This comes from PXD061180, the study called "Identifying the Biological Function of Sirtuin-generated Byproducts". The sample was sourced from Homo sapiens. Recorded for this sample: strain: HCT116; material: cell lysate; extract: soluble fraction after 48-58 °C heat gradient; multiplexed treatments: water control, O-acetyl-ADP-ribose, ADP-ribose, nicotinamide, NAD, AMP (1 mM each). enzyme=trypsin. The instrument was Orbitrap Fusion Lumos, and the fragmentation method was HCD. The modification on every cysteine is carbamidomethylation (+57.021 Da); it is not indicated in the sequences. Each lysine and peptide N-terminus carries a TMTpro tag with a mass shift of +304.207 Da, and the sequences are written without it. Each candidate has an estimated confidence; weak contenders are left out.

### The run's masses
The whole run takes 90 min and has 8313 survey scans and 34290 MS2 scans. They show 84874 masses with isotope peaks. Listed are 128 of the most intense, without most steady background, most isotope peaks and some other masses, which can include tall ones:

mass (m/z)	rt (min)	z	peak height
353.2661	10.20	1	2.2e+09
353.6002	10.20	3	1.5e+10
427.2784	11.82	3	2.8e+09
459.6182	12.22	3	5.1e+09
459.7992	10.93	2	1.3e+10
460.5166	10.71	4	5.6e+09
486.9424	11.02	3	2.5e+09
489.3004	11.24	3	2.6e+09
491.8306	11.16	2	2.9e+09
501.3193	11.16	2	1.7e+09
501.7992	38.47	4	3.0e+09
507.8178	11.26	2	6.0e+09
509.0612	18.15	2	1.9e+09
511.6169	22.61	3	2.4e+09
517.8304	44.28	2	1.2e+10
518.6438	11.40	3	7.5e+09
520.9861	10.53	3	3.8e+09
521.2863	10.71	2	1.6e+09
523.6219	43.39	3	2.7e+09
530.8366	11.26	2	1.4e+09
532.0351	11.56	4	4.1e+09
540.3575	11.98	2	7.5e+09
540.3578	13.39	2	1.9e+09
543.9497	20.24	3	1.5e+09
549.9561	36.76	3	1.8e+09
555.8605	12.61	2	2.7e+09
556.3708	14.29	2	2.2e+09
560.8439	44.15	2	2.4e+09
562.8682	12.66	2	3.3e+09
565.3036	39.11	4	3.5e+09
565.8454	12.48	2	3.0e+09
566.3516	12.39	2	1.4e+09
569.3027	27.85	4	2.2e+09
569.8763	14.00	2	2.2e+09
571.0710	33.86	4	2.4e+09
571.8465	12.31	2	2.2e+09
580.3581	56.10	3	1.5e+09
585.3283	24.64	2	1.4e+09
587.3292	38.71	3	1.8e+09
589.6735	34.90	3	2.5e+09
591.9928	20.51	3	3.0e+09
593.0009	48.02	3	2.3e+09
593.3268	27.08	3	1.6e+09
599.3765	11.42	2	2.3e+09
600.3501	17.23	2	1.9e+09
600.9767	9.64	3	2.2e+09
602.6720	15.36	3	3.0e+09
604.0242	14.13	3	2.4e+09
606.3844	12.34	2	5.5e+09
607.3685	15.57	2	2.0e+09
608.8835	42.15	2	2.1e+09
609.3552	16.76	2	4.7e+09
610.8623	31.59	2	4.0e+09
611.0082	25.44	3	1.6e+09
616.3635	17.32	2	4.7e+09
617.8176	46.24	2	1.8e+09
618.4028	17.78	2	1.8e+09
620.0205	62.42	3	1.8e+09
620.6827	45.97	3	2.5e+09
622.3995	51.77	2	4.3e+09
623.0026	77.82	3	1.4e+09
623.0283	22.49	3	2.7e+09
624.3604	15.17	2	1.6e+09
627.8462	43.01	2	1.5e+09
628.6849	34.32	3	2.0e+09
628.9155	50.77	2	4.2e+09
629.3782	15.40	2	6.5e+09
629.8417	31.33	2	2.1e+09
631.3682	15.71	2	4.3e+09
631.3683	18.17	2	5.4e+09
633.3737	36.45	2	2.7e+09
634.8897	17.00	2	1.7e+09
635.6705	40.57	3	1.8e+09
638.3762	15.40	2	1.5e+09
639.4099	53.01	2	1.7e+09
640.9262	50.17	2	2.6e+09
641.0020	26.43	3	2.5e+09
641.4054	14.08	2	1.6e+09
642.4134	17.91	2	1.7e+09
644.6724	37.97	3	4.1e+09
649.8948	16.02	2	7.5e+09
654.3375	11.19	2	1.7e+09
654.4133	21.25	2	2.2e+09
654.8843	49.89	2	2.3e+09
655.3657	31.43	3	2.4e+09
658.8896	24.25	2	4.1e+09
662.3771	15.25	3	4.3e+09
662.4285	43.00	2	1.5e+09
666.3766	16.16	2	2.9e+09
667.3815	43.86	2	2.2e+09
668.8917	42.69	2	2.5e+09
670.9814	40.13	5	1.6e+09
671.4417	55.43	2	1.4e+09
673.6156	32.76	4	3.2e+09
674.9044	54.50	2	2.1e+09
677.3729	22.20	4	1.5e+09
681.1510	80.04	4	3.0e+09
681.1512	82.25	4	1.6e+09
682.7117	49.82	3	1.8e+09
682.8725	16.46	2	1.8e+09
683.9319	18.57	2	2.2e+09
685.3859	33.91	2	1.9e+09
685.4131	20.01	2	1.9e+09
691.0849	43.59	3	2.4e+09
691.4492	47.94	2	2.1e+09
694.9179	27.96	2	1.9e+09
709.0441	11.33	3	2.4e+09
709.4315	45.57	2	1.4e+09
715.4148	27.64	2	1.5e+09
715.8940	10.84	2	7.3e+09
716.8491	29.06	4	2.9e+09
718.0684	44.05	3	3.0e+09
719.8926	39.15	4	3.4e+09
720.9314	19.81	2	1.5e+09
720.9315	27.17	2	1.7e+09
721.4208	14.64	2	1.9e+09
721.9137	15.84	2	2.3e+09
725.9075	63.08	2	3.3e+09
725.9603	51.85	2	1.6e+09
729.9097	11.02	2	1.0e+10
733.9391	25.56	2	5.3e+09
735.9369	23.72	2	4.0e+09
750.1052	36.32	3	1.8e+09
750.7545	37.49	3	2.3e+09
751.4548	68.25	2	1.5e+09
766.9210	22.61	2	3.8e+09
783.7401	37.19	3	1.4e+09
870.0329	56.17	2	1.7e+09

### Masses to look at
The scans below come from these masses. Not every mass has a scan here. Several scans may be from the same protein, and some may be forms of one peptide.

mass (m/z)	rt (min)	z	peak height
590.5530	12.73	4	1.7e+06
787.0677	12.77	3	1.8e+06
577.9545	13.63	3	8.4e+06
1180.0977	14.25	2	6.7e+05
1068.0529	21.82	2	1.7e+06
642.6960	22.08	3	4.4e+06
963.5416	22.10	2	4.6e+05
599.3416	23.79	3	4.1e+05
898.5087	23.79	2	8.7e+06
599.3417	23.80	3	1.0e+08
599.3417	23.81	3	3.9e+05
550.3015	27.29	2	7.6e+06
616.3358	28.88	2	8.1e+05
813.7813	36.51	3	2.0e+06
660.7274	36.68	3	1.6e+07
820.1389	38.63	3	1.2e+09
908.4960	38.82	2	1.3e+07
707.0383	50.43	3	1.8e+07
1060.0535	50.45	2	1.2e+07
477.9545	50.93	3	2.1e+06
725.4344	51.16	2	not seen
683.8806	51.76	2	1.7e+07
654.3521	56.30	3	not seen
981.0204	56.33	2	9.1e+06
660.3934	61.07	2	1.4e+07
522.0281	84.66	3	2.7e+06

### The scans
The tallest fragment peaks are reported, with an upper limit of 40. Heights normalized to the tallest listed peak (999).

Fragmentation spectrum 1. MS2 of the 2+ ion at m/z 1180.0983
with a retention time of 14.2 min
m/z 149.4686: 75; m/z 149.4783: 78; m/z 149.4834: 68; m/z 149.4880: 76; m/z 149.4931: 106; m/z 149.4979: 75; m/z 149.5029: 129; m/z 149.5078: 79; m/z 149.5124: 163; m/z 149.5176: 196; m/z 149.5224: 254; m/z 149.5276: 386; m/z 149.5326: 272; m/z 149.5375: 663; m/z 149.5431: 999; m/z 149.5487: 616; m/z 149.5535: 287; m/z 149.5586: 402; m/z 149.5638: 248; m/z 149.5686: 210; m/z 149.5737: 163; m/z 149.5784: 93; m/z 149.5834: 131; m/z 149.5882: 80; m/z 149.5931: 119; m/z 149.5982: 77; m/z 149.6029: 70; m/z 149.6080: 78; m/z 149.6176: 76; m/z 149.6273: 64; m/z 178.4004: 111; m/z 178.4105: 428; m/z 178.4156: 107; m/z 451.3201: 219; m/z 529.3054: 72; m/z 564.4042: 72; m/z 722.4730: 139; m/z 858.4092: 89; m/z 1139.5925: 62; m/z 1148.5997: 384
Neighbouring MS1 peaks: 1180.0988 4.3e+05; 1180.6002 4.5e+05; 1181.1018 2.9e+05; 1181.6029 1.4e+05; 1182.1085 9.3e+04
Candidates, best first:
- SHMM[+15.9949]DVQGSTQDSAIK, favoured, 65%
- SHM[+15.9949]MDVQGSTQDSAIK, outside chance, 25%
Protein: Protein disulfide-isomerase A4 (PDIA4, P13667)
Peak identities (first sequence): 451.3201 is y1 +K | 564.4042 is y2 +I | 722.4730 is y4 +SA | 529.3054 is b2 +SH | 858.4092 is b5-CH4SO

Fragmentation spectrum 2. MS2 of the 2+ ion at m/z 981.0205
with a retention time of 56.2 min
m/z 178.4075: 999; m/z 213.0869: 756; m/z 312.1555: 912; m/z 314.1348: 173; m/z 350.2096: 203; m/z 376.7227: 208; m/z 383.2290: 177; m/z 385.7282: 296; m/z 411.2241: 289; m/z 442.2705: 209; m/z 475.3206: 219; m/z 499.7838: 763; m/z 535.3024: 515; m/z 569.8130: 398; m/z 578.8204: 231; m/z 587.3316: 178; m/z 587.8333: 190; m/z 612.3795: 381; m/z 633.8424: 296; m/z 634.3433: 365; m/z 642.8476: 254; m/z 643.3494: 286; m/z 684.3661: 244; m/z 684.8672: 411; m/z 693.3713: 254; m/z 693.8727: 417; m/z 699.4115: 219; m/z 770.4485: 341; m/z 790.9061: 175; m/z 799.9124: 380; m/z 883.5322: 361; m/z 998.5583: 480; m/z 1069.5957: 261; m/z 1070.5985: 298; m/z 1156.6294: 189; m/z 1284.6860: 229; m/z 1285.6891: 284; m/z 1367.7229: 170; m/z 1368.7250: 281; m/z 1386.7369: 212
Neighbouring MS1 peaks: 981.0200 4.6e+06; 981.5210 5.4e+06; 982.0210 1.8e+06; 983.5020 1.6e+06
Candidates, best first:
- GIHSAIDASQTPDVVF, secure, 99%
Protein: Adenylate kinase 2, mitochondrial (AK2, P54819)
Peak identities: 475.3206 is b2 +GI | 612.3795 is b3 +H | 699.4115 is b4 +S | 770.4485 is b5 +A | 883.5322 is b6 +I | 998.5583 is b7 +D | 1069.5957 is b8 +A | 535.3024 is b8^2 | 1156.6294 is b9 +S | 578.8204 is b9^2 | 1284.6860 is b10 +Q | 642.8476 is b10^2 | 693.3713 is b11^2 +T | 569.8130 is b9-H2O^2 | 633.8424 is b10-H2O^2 | 1367.7229 is b11-H2O | 684.3661 is b11-H2O^2 | 213.0869 is internal PD | 312.1555 is internal PDV | 314.1348 is internal TPD | 411.2241 is internal PDVV | 634.3433 is b10-H2O^2+i | 643.3494 is b10^2+i | 693.8727 is b11^2+i | 1070.5985 is b8+i | 1285.6891 is b10+i | 1368.7250 is b11-H2O+i

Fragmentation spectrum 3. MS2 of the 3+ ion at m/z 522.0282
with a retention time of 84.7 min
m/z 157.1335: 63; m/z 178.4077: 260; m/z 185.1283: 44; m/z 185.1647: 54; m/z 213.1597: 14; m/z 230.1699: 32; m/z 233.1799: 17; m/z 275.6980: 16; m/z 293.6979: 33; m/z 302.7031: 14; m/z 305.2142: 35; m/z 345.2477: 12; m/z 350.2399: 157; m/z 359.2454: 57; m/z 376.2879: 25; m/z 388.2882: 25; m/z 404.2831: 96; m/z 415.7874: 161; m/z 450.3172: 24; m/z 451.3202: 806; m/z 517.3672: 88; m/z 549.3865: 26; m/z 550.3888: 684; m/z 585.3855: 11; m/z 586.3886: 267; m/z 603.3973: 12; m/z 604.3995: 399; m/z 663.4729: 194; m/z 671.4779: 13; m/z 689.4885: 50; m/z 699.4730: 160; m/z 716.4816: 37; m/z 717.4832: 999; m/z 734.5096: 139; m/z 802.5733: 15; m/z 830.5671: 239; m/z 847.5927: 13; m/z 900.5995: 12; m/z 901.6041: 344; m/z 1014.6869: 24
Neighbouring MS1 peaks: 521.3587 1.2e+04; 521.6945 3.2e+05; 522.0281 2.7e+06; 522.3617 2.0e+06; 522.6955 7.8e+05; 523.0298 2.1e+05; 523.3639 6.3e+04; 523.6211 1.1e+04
Candidates, best first:
- VLSLLALVK, secure, 99%
Protein: Proteasome activator complex subunit 2 (PSME2, Q9UL46)
Peak identities: 451.3202 is y1 +K | 550.3888 is y2 +V | 275.6980 is y2^2 | 663.4729 is y3 +L | 734.5096 is y4 +A | 847.5927 is y5 +L | 404.2831 is b1 +V | 517.3672 is b2 +L | 604.3995 is b3 +S | 717.4832 is b4 +L | 830.5671 is b5 +L | 901.6041 is b6 +A | 1014.6869 is b7 +L | 359.2454 is y4-NH3^2 | 415.7874 is y5-NH3^2 | 586.3886 is b3-H2O | 699.4730 is b4-H2O | 376.2879 is a1 | 689.4885 is a4 | 802.5733 is a5 | 157.1335 is internal LA-CO | 185.1283 is internal LA | 185.1647 is internal LV-CO | 213.1597 is internal LV | 305.2142 is cleaved tag

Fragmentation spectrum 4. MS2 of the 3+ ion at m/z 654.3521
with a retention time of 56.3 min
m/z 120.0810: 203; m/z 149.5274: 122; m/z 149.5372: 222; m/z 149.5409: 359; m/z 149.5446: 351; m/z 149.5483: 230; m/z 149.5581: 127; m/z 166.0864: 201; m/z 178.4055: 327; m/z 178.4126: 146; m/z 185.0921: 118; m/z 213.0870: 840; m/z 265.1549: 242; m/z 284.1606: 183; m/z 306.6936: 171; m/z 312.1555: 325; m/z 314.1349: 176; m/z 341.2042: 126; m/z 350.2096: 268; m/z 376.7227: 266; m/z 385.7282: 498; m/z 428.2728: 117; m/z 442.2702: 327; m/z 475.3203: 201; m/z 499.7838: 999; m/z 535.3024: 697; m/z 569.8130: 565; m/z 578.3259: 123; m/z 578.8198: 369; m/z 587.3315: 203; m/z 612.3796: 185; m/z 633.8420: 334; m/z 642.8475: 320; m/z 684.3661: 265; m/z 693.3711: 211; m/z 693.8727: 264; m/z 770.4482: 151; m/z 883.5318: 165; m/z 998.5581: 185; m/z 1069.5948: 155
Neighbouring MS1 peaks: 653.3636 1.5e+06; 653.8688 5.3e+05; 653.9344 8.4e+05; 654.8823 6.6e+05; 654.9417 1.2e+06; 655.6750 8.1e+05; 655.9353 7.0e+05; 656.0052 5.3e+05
The same neutral mass as scan 2, in a different charge state and at about the same time. The peaks in common include scan 2's b5, b6, b7, b8, b8^2, b9^2, b10^2 and b11^2.
Candidates, best first:
- GIHSAIDASQTPDVVF, probable, 90%
Protein: Adenylate kinase 2, mitochondrial (AK2, P54819)
Peak identities: 166.0864 is y1 +F | 265.1549 is y2 +V | 475.3203 is b2 +GI | 612.3796 is b3 +H | 306.6936 is b3^2 | 350.2096 is b4^2 +S | 770.4482 is b5 +A | 385.7282 is b5^2 | 883.5318 is b6 +I | 442.2702 is b6^2 | 998.5581 is b7 +D | 499.7838 is b7^2 | 1069.5948 is b8 +A | 535.3024 is b8^2 | 578.8198 is b9^2 +S | 642.8475 is b10^2 +Q | 693.3711 is b11^2 +T | 341.2042 is b4-H2O^2 | 376.7227 is b5-H2O^2 | 569.8130 is b9-H2O^2 | 633.8420 is b10-H2O^2 | 684.3661 is b11-H2O^2 | 185.0921 is internal PD-CO | 213.0870 is internal PD | 312.1555 is internal PDV | 314.1349 is internal TPD | 120.0810 is imm F | 693.8727 is b11^2+i

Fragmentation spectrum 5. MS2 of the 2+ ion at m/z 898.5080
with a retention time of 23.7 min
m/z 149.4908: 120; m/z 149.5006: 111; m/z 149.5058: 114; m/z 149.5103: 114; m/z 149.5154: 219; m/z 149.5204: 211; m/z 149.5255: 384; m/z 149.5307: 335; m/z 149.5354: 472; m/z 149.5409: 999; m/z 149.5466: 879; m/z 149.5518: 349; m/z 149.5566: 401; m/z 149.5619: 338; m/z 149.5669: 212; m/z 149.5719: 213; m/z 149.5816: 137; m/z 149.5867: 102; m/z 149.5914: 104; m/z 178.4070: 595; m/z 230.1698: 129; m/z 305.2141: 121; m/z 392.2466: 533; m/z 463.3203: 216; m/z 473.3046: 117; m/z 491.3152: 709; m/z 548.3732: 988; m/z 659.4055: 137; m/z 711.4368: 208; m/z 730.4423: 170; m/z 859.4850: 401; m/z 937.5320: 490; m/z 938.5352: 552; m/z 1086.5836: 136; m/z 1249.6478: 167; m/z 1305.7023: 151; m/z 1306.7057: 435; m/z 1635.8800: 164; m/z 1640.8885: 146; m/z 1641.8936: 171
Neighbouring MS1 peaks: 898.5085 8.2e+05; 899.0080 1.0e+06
Candidates, best first:
- SVPAAEPEYPK, secure, 99%
Protein: Adenylate kinase 2, mitochondrial (AK2, P54819)
Peak identities: 548.3732 is y2 +PK | 711.4368 is y3 +Y | 937.5320 is y5 +PE | 1305.7023 is y9 | 392.2466 is b1 +S | 491.3152 is b2 +V | 659.4055 is b4 +PA | 730.4423 is b5 +A | 859.4850 is b6 +E | 473.3046 is b2-H2O | 938.5352 is b7-H2O | 463.3203 is a2 | 305.2141 is cleaved tag

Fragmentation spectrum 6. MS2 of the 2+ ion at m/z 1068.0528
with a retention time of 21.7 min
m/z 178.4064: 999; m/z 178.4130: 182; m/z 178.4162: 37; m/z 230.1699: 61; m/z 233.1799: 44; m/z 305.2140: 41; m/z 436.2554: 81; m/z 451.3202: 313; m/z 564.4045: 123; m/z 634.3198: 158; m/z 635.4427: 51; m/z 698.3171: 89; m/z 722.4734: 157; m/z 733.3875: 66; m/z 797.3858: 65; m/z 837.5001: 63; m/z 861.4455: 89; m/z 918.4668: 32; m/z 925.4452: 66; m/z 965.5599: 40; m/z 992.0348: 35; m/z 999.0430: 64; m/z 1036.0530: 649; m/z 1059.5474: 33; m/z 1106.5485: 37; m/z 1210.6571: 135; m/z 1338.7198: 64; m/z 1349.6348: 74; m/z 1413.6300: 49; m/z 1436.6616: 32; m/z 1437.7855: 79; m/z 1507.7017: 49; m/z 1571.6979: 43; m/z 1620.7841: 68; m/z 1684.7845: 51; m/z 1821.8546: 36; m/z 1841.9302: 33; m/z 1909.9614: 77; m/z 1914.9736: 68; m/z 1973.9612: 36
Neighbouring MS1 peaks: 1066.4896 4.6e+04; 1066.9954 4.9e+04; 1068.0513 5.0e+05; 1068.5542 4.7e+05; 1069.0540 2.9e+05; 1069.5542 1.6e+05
Candidates, best first:
- MM[+15.9949]DVQGSTQDSAIK, probable, 95%
Protein: Protein disulfide-isomerase A4 (PDIA4, P13667)
Peak identities: 451.3202 is y1 +K | 564.4045 is y2 +I | 635.4427 is y3 +A | 722.4734 is y4 +S | 837.5001 is y5 +D | 965.5599 is y6 +Q | 1210.6571 is y9 +GST | 1338.7198 is y10 +Q | 1437.7855 is y11 +V | 436.2554 is b1 +M | 698.3171 is b3 +M[+15.9949]D | 797.3858 is b4 +V | 925.4452 is b5 +Q | 1413.6300 is b10 | 1571.6979 is b12 +SA | 1684.7845 is b13 +I | 634.3198 is b3-CH4SO | 733.3875 is b4-CH4SO | 861.4455 is b5-CH4SO | 918.4668 is b6-CH4SO | 1106.5485 is b8-CH4SO | 1349.6348 is b10-CH4SO | 1436.6616 is b11-CH4SO | 1507.7017 is b12-CH4SO | 1620.7841 is b13-CH4SO | 1036.0530 is prec-CH4SO^2 | 1059.5474 is prec-NH3^2 | 305.2140 is cleaved tag

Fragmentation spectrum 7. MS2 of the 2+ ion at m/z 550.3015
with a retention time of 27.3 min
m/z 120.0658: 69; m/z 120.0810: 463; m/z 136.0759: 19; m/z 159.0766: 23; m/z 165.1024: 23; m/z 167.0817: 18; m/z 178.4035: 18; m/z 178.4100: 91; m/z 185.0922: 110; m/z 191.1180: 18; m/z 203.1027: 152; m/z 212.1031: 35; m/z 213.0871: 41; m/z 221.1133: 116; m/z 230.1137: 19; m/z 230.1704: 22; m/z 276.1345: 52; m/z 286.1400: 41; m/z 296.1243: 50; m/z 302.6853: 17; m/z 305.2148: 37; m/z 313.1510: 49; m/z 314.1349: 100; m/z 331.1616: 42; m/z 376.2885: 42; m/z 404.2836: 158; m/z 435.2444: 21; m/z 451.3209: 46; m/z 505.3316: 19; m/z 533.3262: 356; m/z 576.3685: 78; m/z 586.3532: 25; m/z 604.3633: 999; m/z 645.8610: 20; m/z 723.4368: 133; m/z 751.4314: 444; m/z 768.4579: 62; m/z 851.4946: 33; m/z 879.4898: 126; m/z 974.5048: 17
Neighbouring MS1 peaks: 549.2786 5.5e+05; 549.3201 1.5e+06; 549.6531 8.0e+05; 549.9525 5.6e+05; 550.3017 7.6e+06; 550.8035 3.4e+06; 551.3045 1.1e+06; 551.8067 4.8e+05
Candidates, best first:
- VEAFQTT, secure, 99%
Protein: Proteasome activator complex subunit 2 (PSME2, Q9UL46)
Peak identities: 120.0658 is y1 +T | 221.1133 is y2 +T | 404.2836 is b1 +V | 533.3262 is b2 +E | 604.3633 is b3 +A | 751.4314 is b4 +F | 879.4898 is b5 +Q | 203.1027 is y2-H2O | 331.1616 is y3-H2O | 586.3532 is b3-H2O | 376.2885 is a1 | 505.3316 is a2 | 576.3685 is a3 | 723.4368 is a4 | 851.4946 is a5 | 212.1031 is internal QT-H2O | 230.1137 is internal QT | 276.1345 is internal FQ | 120.0810 is imm F | 305.2148 is cleaved tag

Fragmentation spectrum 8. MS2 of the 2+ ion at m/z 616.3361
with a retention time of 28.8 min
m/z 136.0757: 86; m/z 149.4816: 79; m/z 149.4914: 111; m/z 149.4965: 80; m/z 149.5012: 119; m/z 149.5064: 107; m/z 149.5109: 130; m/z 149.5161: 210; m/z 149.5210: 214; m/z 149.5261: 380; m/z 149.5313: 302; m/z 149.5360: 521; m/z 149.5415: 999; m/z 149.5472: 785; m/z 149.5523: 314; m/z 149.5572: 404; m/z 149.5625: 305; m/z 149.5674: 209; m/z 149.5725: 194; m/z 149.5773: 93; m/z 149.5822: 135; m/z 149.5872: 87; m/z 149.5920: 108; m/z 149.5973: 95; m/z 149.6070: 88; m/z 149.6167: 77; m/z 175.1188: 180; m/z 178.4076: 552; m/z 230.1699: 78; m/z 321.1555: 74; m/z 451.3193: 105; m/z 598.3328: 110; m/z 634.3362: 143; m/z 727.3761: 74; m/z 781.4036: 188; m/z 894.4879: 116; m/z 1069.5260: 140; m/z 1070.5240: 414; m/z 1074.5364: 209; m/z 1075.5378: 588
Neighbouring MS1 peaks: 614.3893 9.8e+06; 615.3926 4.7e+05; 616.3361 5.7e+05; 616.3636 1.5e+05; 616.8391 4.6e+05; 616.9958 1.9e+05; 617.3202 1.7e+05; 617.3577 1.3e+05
Candidates, best first:
- AEEFLYR, favoured, 80%
Protein: Proteasome activator complex subunit 2 (PSME2, Q9UL46), if the peptide is right
Peak identities: 175.1188 is y1 +R | 598.3328 is y4 +FLY | 727.3761 is y5 +E | 634.3362 is b3 +AEE | 781.4036 is b4 +F | 894.4879 is b5 +L | 321.1555 is y2-NH3 | 136.0757 is imm Y

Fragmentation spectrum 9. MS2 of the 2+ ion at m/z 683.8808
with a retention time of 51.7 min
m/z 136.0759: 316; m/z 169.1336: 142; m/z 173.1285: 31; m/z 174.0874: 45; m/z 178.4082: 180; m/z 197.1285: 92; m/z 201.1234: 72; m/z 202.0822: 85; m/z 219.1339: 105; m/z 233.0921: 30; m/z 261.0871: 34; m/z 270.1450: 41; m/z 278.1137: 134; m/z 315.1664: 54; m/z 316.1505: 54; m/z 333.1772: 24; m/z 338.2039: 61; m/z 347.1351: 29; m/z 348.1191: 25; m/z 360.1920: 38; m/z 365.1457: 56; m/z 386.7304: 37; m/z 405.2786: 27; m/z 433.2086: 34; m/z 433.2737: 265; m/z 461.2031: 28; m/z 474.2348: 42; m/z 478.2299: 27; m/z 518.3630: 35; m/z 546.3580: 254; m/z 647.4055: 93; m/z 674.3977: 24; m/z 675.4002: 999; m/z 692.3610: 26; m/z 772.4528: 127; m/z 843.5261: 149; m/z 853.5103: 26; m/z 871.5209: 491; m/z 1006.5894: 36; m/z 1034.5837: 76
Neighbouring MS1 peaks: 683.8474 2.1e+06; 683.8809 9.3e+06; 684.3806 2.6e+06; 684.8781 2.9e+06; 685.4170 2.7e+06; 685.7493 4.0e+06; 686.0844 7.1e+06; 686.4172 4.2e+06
Candidates, best first:
- QLEPVYNSL, secure, 99%
Protein: Protein disulfide-isomerase A4 (PDIA4, P13667)
Peak identities: 219.1339 is y2 +SL | 333.1772 is y3 +N | 692.3610 is y6 +PVY | 433.2737 is b1 +Q | 546.3580 is b2 +L | 675.4002 is b3 +E | 772.4528 is b4 +P | 871.5209 is b5 +V | 1034.5837 is b6 +Y | 201.1234 is y2-H2O | 315.1664 is y3-H2O | 316.1505 is y3-NH3 | 478.2299 is y4-H2O | 853.5103 is b5-H2O | 405.2786 is a1 | 518.3630 is a2 | 647.4055 is a3 | 843.5261 is a5 | 1006.5894 is a6 | 169.1336 is internal PV-CO | 174.0874 is internal NS-CO | 197.1285 is internal PV | 202.0822 is internal NS | 278.1137 is internal YN | 347.1351 is internal YNS-H2O | 360.1920 is internal PVY | 365.1457 is internal YNS | 474.2348 is internal PVYN | 136.0759 is imm Y

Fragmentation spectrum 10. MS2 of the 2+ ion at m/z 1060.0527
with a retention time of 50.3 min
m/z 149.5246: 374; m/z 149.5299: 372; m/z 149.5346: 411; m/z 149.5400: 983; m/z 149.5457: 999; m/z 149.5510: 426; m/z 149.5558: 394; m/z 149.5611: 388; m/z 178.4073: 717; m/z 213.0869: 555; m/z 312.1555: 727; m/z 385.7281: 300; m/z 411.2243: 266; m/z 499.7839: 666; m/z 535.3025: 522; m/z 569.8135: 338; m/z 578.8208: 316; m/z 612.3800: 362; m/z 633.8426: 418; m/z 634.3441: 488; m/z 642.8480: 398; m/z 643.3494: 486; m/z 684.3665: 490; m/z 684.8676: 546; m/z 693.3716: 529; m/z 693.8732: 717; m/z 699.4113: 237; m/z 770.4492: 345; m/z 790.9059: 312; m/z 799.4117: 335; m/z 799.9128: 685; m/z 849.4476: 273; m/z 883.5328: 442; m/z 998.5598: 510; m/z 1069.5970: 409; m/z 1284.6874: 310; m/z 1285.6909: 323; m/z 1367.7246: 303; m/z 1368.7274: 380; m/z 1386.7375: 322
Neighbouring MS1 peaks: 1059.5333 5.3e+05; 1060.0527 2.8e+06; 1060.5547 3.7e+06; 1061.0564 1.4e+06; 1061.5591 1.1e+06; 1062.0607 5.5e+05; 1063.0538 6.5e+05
Relative to scan 4, the neutral mass is about 158.06 Da heavier. Shared peaks include scan 4's b3, b5, b6, b7, b8, b9^2, b10^2 and b11^2.
Candidates, best first:
- GIHSAIDASQTPDVVFAS, secure, 99%
Protein: Adenylate kinase 2, mitochondrial (AK2, P54819)
Peak identities: 612.3800 is b3 +GIH | 699.4113 is b4 +S | 770.4492 is b5 +A | 883.5328 is b6 +I | 998.5598 is b7 +D | 1069.5970 is b8 +A | 578.8208 is b9^2 +S | 1284.6874 is b10 +Q | 642.8480 is b10^2 | 693.3716 is b11^2 +T | 799.4117 is b13^2 +PD | 569.8135 is b9-H2O^2 | 633.8426 is b10-H2O^2 | 1367.7246 is b11-H2O | 684.3665 is b11-H2O^2 | 790.9059 is b13-NH3^2 | 213.0869 is internal PD | 312.1555 is internal PDV | 411.2243 is internal PDVV | 634.3441 is b10-H2O^2+i | 643.3494 is b10^2+i | 684.8676 is b11-H2O^2+i | 693.8732 is b11^2+i | 1285.6909 is b10+i | 1368.7274 is b11-H2O+i

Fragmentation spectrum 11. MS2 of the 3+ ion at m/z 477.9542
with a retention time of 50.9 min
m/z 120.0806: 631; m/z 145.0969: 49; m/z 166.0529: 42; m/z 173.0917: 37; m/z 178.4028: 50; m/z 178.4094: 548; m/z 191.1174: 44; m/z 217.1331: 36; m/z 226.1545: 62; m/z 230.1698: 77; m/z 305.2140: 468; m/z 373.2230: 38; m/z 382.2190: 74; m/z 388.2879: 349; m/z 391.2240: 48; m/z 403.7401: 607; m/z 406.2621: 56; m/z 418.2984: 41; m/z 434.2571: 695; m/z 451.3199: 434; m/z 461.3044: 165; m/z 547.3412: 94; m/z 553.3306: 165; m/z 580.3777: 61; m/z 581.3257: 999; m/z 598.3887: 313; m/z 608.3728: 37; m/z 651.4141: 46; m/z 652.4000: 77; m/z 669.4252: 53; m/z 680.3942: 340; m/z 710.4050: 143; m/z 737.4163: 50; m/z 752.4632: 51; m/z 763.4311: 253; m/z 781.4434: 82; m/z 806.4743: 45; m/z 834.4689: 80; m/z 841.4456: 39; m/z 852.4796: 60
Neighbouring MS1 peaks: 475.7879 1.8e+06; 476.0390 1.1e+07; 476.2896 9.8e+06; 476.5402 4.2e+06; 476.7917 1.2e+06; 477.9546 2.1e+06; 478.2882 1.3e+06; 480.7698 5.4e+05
Candidates, best first: unassigned

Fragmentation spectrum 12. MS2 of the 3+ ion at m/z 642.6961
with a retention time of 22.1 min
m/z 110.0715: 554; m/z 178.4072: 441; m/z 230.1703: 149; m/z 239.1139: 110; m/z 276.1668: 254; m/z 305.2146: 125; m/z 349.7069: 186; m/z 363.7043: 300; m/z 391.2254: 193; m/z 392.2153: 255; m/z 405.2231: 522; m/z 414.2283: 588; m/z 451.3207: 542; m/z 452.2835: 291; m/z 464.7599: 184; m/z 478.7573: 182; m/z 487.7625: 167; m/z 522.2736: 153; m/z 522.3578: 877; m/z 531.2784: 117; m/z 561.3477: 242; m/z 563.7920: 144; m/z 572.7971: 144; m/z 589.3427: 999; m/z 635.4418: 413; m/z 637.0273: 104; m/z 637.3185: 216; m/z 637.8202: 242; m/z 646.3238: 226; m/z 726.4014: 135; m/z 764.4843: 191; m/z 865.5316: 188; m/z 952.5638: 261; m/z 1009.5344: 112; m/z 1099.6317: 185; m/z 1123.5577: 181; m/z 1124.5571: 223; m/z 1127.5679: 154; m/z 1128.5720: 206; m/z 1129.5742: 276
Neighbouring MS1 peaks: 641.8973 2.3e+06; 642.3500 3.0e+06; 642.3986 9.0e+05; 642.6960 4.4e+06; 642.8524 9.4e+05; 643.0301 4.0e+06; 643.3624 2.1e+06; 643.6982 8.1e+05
Candidates, best first:
- FHHTFSTEIAK, secure, 99%
Protein: Protein disulfide-isomerase A4 (PDIA4, P13667)
Peak identities: 451.3207 is y1 +K | 522.3578 is y2 +A | 635.4418 is y3 +I | 764.4843 is y4 +E | 865.5316 is y5 +T | 952.5638 is y6 +S | 1099.6317 is y7 +F | 452.2835 is b1 +F | 589.3427 is b2 +H | 726.4014 is b3 +H | 363.7043 is b3^2 | 414.2283 is b4^2 +T | 487.7625 is b5^2 +F | 531.2784 is b6^2 +S | 646.3238 is b8^2 +TE | 405.2231 is b4-H2O^2 | 478.7573 is b5-H2O^2 | 522.2736 is b6-H2O^2 | 572.7971 is b7-H2O^2 | 637.3185 is b8-H2O^2 | 561.3477 is a2 | 637.0273 is prec-NH3^3 | 239.1139 is internal HT | 110.0715 is imm H | 305.2146 is cleaved tag | 637.8202 is b8-H2O^2+i

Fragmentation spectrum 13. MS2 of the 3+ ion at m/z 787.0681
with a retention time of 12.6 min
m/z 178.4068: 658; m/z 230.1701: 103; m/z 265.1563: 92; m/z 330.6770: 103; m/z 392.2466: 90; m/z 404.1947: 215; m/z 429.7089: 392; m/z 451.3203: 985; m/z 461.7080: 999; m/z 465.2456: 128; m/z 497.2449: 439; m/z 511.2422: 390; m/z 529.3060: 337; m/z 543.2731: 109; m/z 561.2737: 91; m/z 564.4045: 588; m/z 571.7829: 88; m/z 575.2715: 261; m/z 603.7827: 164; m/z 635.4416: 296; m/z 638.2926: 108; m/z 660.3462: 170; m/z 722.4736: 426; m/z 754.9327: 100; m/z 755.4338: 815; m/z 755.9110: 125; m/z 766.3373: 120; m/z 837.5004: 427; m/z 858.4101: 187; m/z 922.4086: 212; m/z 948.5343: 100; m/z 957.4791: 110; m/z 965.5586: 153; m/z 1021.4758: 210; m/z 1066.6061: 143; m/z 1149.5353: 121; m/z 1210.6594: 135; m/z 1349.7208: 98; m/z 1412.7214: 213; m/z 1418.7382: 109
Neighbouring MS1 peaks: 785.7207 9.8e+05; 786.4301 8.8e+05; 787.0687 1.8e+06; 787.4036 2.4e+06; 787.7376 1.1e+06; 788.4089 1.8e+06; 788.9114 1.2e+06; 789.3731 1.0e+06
Relative to scan 6, the neutral mass is about 224.09 Da heavier. The peaks in common include scan 6's y1, y2, y3, y4, y5, y6 and y9. Moved by the same mass: that scan's b1 to 660.3462 (b3 here), b3 to 922.4086 (b5 here), b4 to 1021.4758 (b6 here), b5 to 1149.5353 (b7 here).
Candidates, best first:
- SHMM[+15.9949]DVQGSTQDSAIK, secure, 99%
Protein: Protein disulfide-isomerase A4 (PDIA4, P13667)
Peak identities: 451.3203 is y1 +K | 564.4045 is y2 +I | 635.4416 is y3 +A | 722.4736 is y4 +S | 837.5004 is y5 +D | 965.5586 is y6 +Q | 1066.6061 is y7 +T | 1210.6594 is y9 +GS | 392.2466 is b1 +S | 529.3060 is b2 +H | 265.1563 is b2^2 | 660.3462 is b3 +M | 330.6770 is b3^2 | 404.1947 is b4^2 +M[+15.9949] | 922.4086 is b5 +D | 461.7080 is b5^2 | 1021.4758 is b6 +V | 511.2422 is b6^2 | 1149.5353 is b7 +Q | 575.2715 is b7^2 | 603.7827 is b8^2 +G | 948.5343 is y6-NH3 | 858.4101 is b5-CH4SO | 957.4791 is b6-CH4SO | 638.2926 is b9-H2O^2

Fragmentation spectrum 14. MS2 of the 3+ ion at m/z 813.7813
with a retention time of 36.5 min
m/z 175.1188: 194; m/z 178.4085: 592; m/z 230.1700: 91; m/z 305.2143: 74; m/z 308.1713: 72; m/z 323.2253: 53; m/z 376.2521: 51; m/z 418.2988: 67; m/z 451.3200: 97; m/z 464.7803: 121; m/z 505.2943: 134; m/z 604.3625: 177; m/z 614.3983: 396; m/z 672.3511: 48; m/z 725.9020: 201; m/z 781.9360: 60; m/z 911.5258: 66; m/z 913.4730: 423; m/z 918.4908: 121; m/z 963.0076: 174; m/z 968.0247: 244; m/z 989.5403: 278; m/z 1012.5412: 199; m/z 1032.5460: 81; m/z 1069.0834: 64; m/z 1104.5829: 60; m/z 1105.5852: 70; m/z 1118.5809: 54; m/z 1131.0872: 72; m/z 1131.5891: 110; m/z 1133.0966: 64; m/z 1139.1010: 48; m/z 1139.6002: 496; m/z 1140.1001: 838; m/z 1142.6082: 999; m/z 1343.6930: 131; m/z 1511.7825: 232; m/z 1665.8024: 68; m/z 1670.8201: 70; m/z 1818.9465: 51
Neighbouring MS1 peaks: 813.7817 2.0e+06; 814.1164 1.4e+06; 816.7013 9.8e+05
Candidates, best first:
- AEVPARPAPQEPYDVVLQR, secure, 99%
Protein: Membrane-associated guanylate kinase, WW and PDZ domain-containing protein 3 (MAGI3, Q5TCQ9)
Peak identities: 175.1188 is y1 +R | 614.3983 is y5 | 989.5403 is y8 +PYD | 1118.5809 is y9 +E | 1343.6930 is y11 +PQ | 672.3511 is y11^2 | 1511.7825 is y13 +PA | 918.4908 is y16^2 +PAR | 968.0247 is y17^2 +V | 1032.5460 is y18^2 +E | 376.2521 is b1 +A | 505.2943 is b2 +E | 604.3625 is b3 +V | 464.7803 is b6^2 +PAR | 725.9020 is b11^2 | 913.4730 is b14^2 +PYD | 963.0076 is b15^2 +V | 1012.5412 is b16^2 +V | 1069.0834 is b17^2 +L | 1818.9465 is y16-NH3 | 911.5258 is b6-NH3 | 305.2143 is cleaved tag

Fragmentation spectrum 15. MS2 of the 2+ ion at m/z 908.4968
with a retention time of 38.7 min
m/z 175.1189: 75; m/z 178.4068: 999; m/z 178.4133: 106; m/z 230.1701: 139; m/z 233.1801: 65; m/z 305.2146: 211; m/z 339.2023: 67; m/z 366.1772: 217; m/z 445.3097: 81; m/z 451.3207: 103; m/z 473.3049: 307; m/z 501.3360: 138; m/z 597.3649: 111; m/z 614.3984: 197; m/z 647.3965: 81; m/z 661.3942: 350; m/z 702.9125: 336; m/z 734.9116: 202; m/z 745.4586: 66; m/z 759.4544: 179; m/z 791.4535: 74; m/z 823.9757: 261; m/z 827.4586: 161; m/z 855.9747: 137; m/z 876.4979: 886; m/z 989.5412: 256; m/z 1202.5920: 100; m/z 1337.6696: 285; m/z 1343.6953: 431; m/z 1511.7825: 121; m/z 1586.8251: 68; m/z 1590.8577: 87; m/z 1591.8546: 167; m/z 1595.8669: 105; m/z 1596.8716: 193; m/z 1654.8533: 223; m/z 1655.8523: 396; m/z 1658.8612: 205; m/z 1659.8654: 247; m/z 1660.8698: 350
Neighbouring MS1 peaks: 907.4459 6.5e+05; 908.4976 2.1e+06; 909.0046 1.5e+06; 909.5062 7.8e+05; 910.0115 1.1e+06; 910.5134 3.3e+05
Candidates, best first:
- PAPQEPYDVVLQR, uncertain, 45%
Protein: Membrane-associated guanylate kinase, WW and PDZ domain-containing protein 3 (MAGI3, Q5TCQ9), if the peptide is right
Peak identities: 175.1189 is y1 +R | 614.3984 is y5 | 989.5412 is y8 +PYD | 1343.6953 is y11 +PQE | 473.3049 is b2 +PA | 827.4586 is b5 +PQE | 1202.5920 is b8 +PYD | 445.3097 is a2 | 305.2146 is cleaved tag

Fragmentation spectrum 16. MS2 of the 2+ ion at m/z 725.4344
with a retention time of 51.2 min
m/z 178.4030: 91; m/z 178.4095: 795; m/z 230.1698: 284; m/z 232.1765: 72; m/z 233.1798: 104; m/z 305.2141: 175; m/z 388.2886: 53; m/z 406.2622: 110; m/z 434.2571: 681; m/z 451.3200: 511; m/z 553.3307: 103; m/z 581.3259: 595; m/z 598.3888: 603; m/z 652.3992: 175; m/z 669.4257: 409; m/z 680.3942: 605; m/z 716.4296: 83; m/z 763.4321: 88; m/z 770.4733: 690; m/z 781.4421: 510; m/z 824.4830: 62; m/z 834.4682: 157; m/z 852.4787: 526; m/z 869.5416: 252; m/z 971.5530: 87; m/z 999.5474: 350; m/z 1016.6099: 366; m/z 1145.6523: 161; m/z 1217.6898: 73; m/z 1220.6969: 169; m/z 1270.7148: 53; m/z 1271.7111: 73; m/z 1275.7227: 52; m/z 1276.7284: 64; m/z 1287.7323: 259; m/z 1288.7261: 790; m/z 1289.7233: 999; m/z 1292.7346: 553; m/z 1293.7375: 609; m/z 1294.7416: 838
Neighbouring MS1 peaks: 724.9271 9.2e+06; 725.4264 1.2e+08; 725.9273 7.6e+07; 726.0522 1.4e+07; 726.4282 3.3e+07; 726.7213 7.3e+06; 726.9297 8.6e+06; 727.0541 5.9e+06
Candidates, best first:
- EFVTAFK, secure, 99%
Protein: Protein disulfide-isomerase A4 (PDIA4, P13667)
Peak identities: 451.3200 is y1 +K | 598.3888 is y2 +F | 669.4257 is y3 +A | 770.4733 is y4 +T | 869.5416 is y5 +V | 1016.6099 is y6 +F | 434.2571 is b1 +E | 581.3259 is b2 +F | 680.3942 is b3 +V | 781.4421 is b4 +T | 852.4787 is b5 +A | 999.5474 is b6 +F | 763.4321 is b4-H2O | 834.4682 is b5-H2O | 406.2622 is a1 | 553.3307 is a2 | 652.3992 is a3 | 824.4830 is a5 | 971.5530 is a6 | 716.4296 is prec-H2O^2 | 305.2141 is cleaved tag

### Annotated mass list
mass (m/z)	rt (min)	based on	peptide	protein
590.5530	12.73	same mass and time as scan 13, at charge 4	SHMM[+15.9949]DVQGSTQDSAIK	PDIA4
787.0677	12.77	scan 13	SHMM[+15.9949]DVQGSTQDSAIK	PDIA4
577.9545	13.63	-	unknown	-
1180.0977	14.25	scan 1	SHMM[+15.9949]DVQGSTQDSAIK (site uncertain)	PDIA4
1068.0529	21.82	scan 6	MM[+15.9949]DVQGSTQDSAIK	PDIA4
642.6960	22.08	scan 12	FHHTFSTEIAK	PDIA4
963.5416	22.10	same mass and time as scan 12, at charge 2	FHHTFSTEIAK	PDIA4
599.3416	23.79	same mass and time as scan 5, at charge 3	SVPAAEPEYPK	AK2
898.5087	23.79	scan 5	SVPAAEPEYPK	AK2
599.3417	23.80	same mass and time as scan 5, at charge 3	SVPAAEPEYPK	AK2
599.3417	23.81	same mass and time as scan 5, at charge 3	SVPAAEPEYPK	AK2
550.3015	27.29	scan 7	VEAFQTT	PSME2
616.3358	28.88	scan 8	AEEFLYR (uncertain)	PSME2, if the peptide is right
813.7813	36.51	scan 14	AEVPARPAPQEPYDVVLQR	MAGI3
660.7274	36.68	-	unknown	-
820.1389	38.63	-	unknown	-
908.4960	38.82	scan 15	PAPQEPYDVVLQR (only a guess)	MAGI3, if the peptide is right
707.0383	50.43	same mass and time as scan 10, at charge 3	GIHSAIDASQTPDVVFAS	AK2
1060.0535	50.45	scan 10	GIHSAIDASQTPDVVFAS	AK2
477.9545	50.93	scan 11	unknown	-
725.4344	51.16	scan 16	EFVTAFK	PDIA4
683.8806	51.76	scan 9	QLEPVYNSL	PDIA4
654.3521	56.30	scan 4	GIHSAIDASQTPDVVF	AK2
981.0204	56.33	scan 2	GIHSAIDASQTPDVVF	AK2
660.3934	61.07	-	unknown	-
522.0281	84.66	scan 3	VLSLLALVK	PSME2

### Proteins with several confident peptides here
- Scans 1, 6, 9, 12, 13 and 16: 5 peptides of Protein disulfide-isomerase A4 (PDIA4, P13667). These scans cover residues 336-346, 371-386, 500-506 and 560-568 of its 645 residues.
- Scans 2, 4, 5 and 10: 3 peptides of Adenylate kinase 2, mitochondrial (AK2, P54819). These scans cover residues 4-14 and 205-222 of its 239 residues.
- Scans 3 and 7: 2 peptides of Proteasome activator complex subunit 2 (PSME2, Q9UL46). These scans cover residues 100-108 and 157-163 of its 239 residues. Scan 8 may belong here too.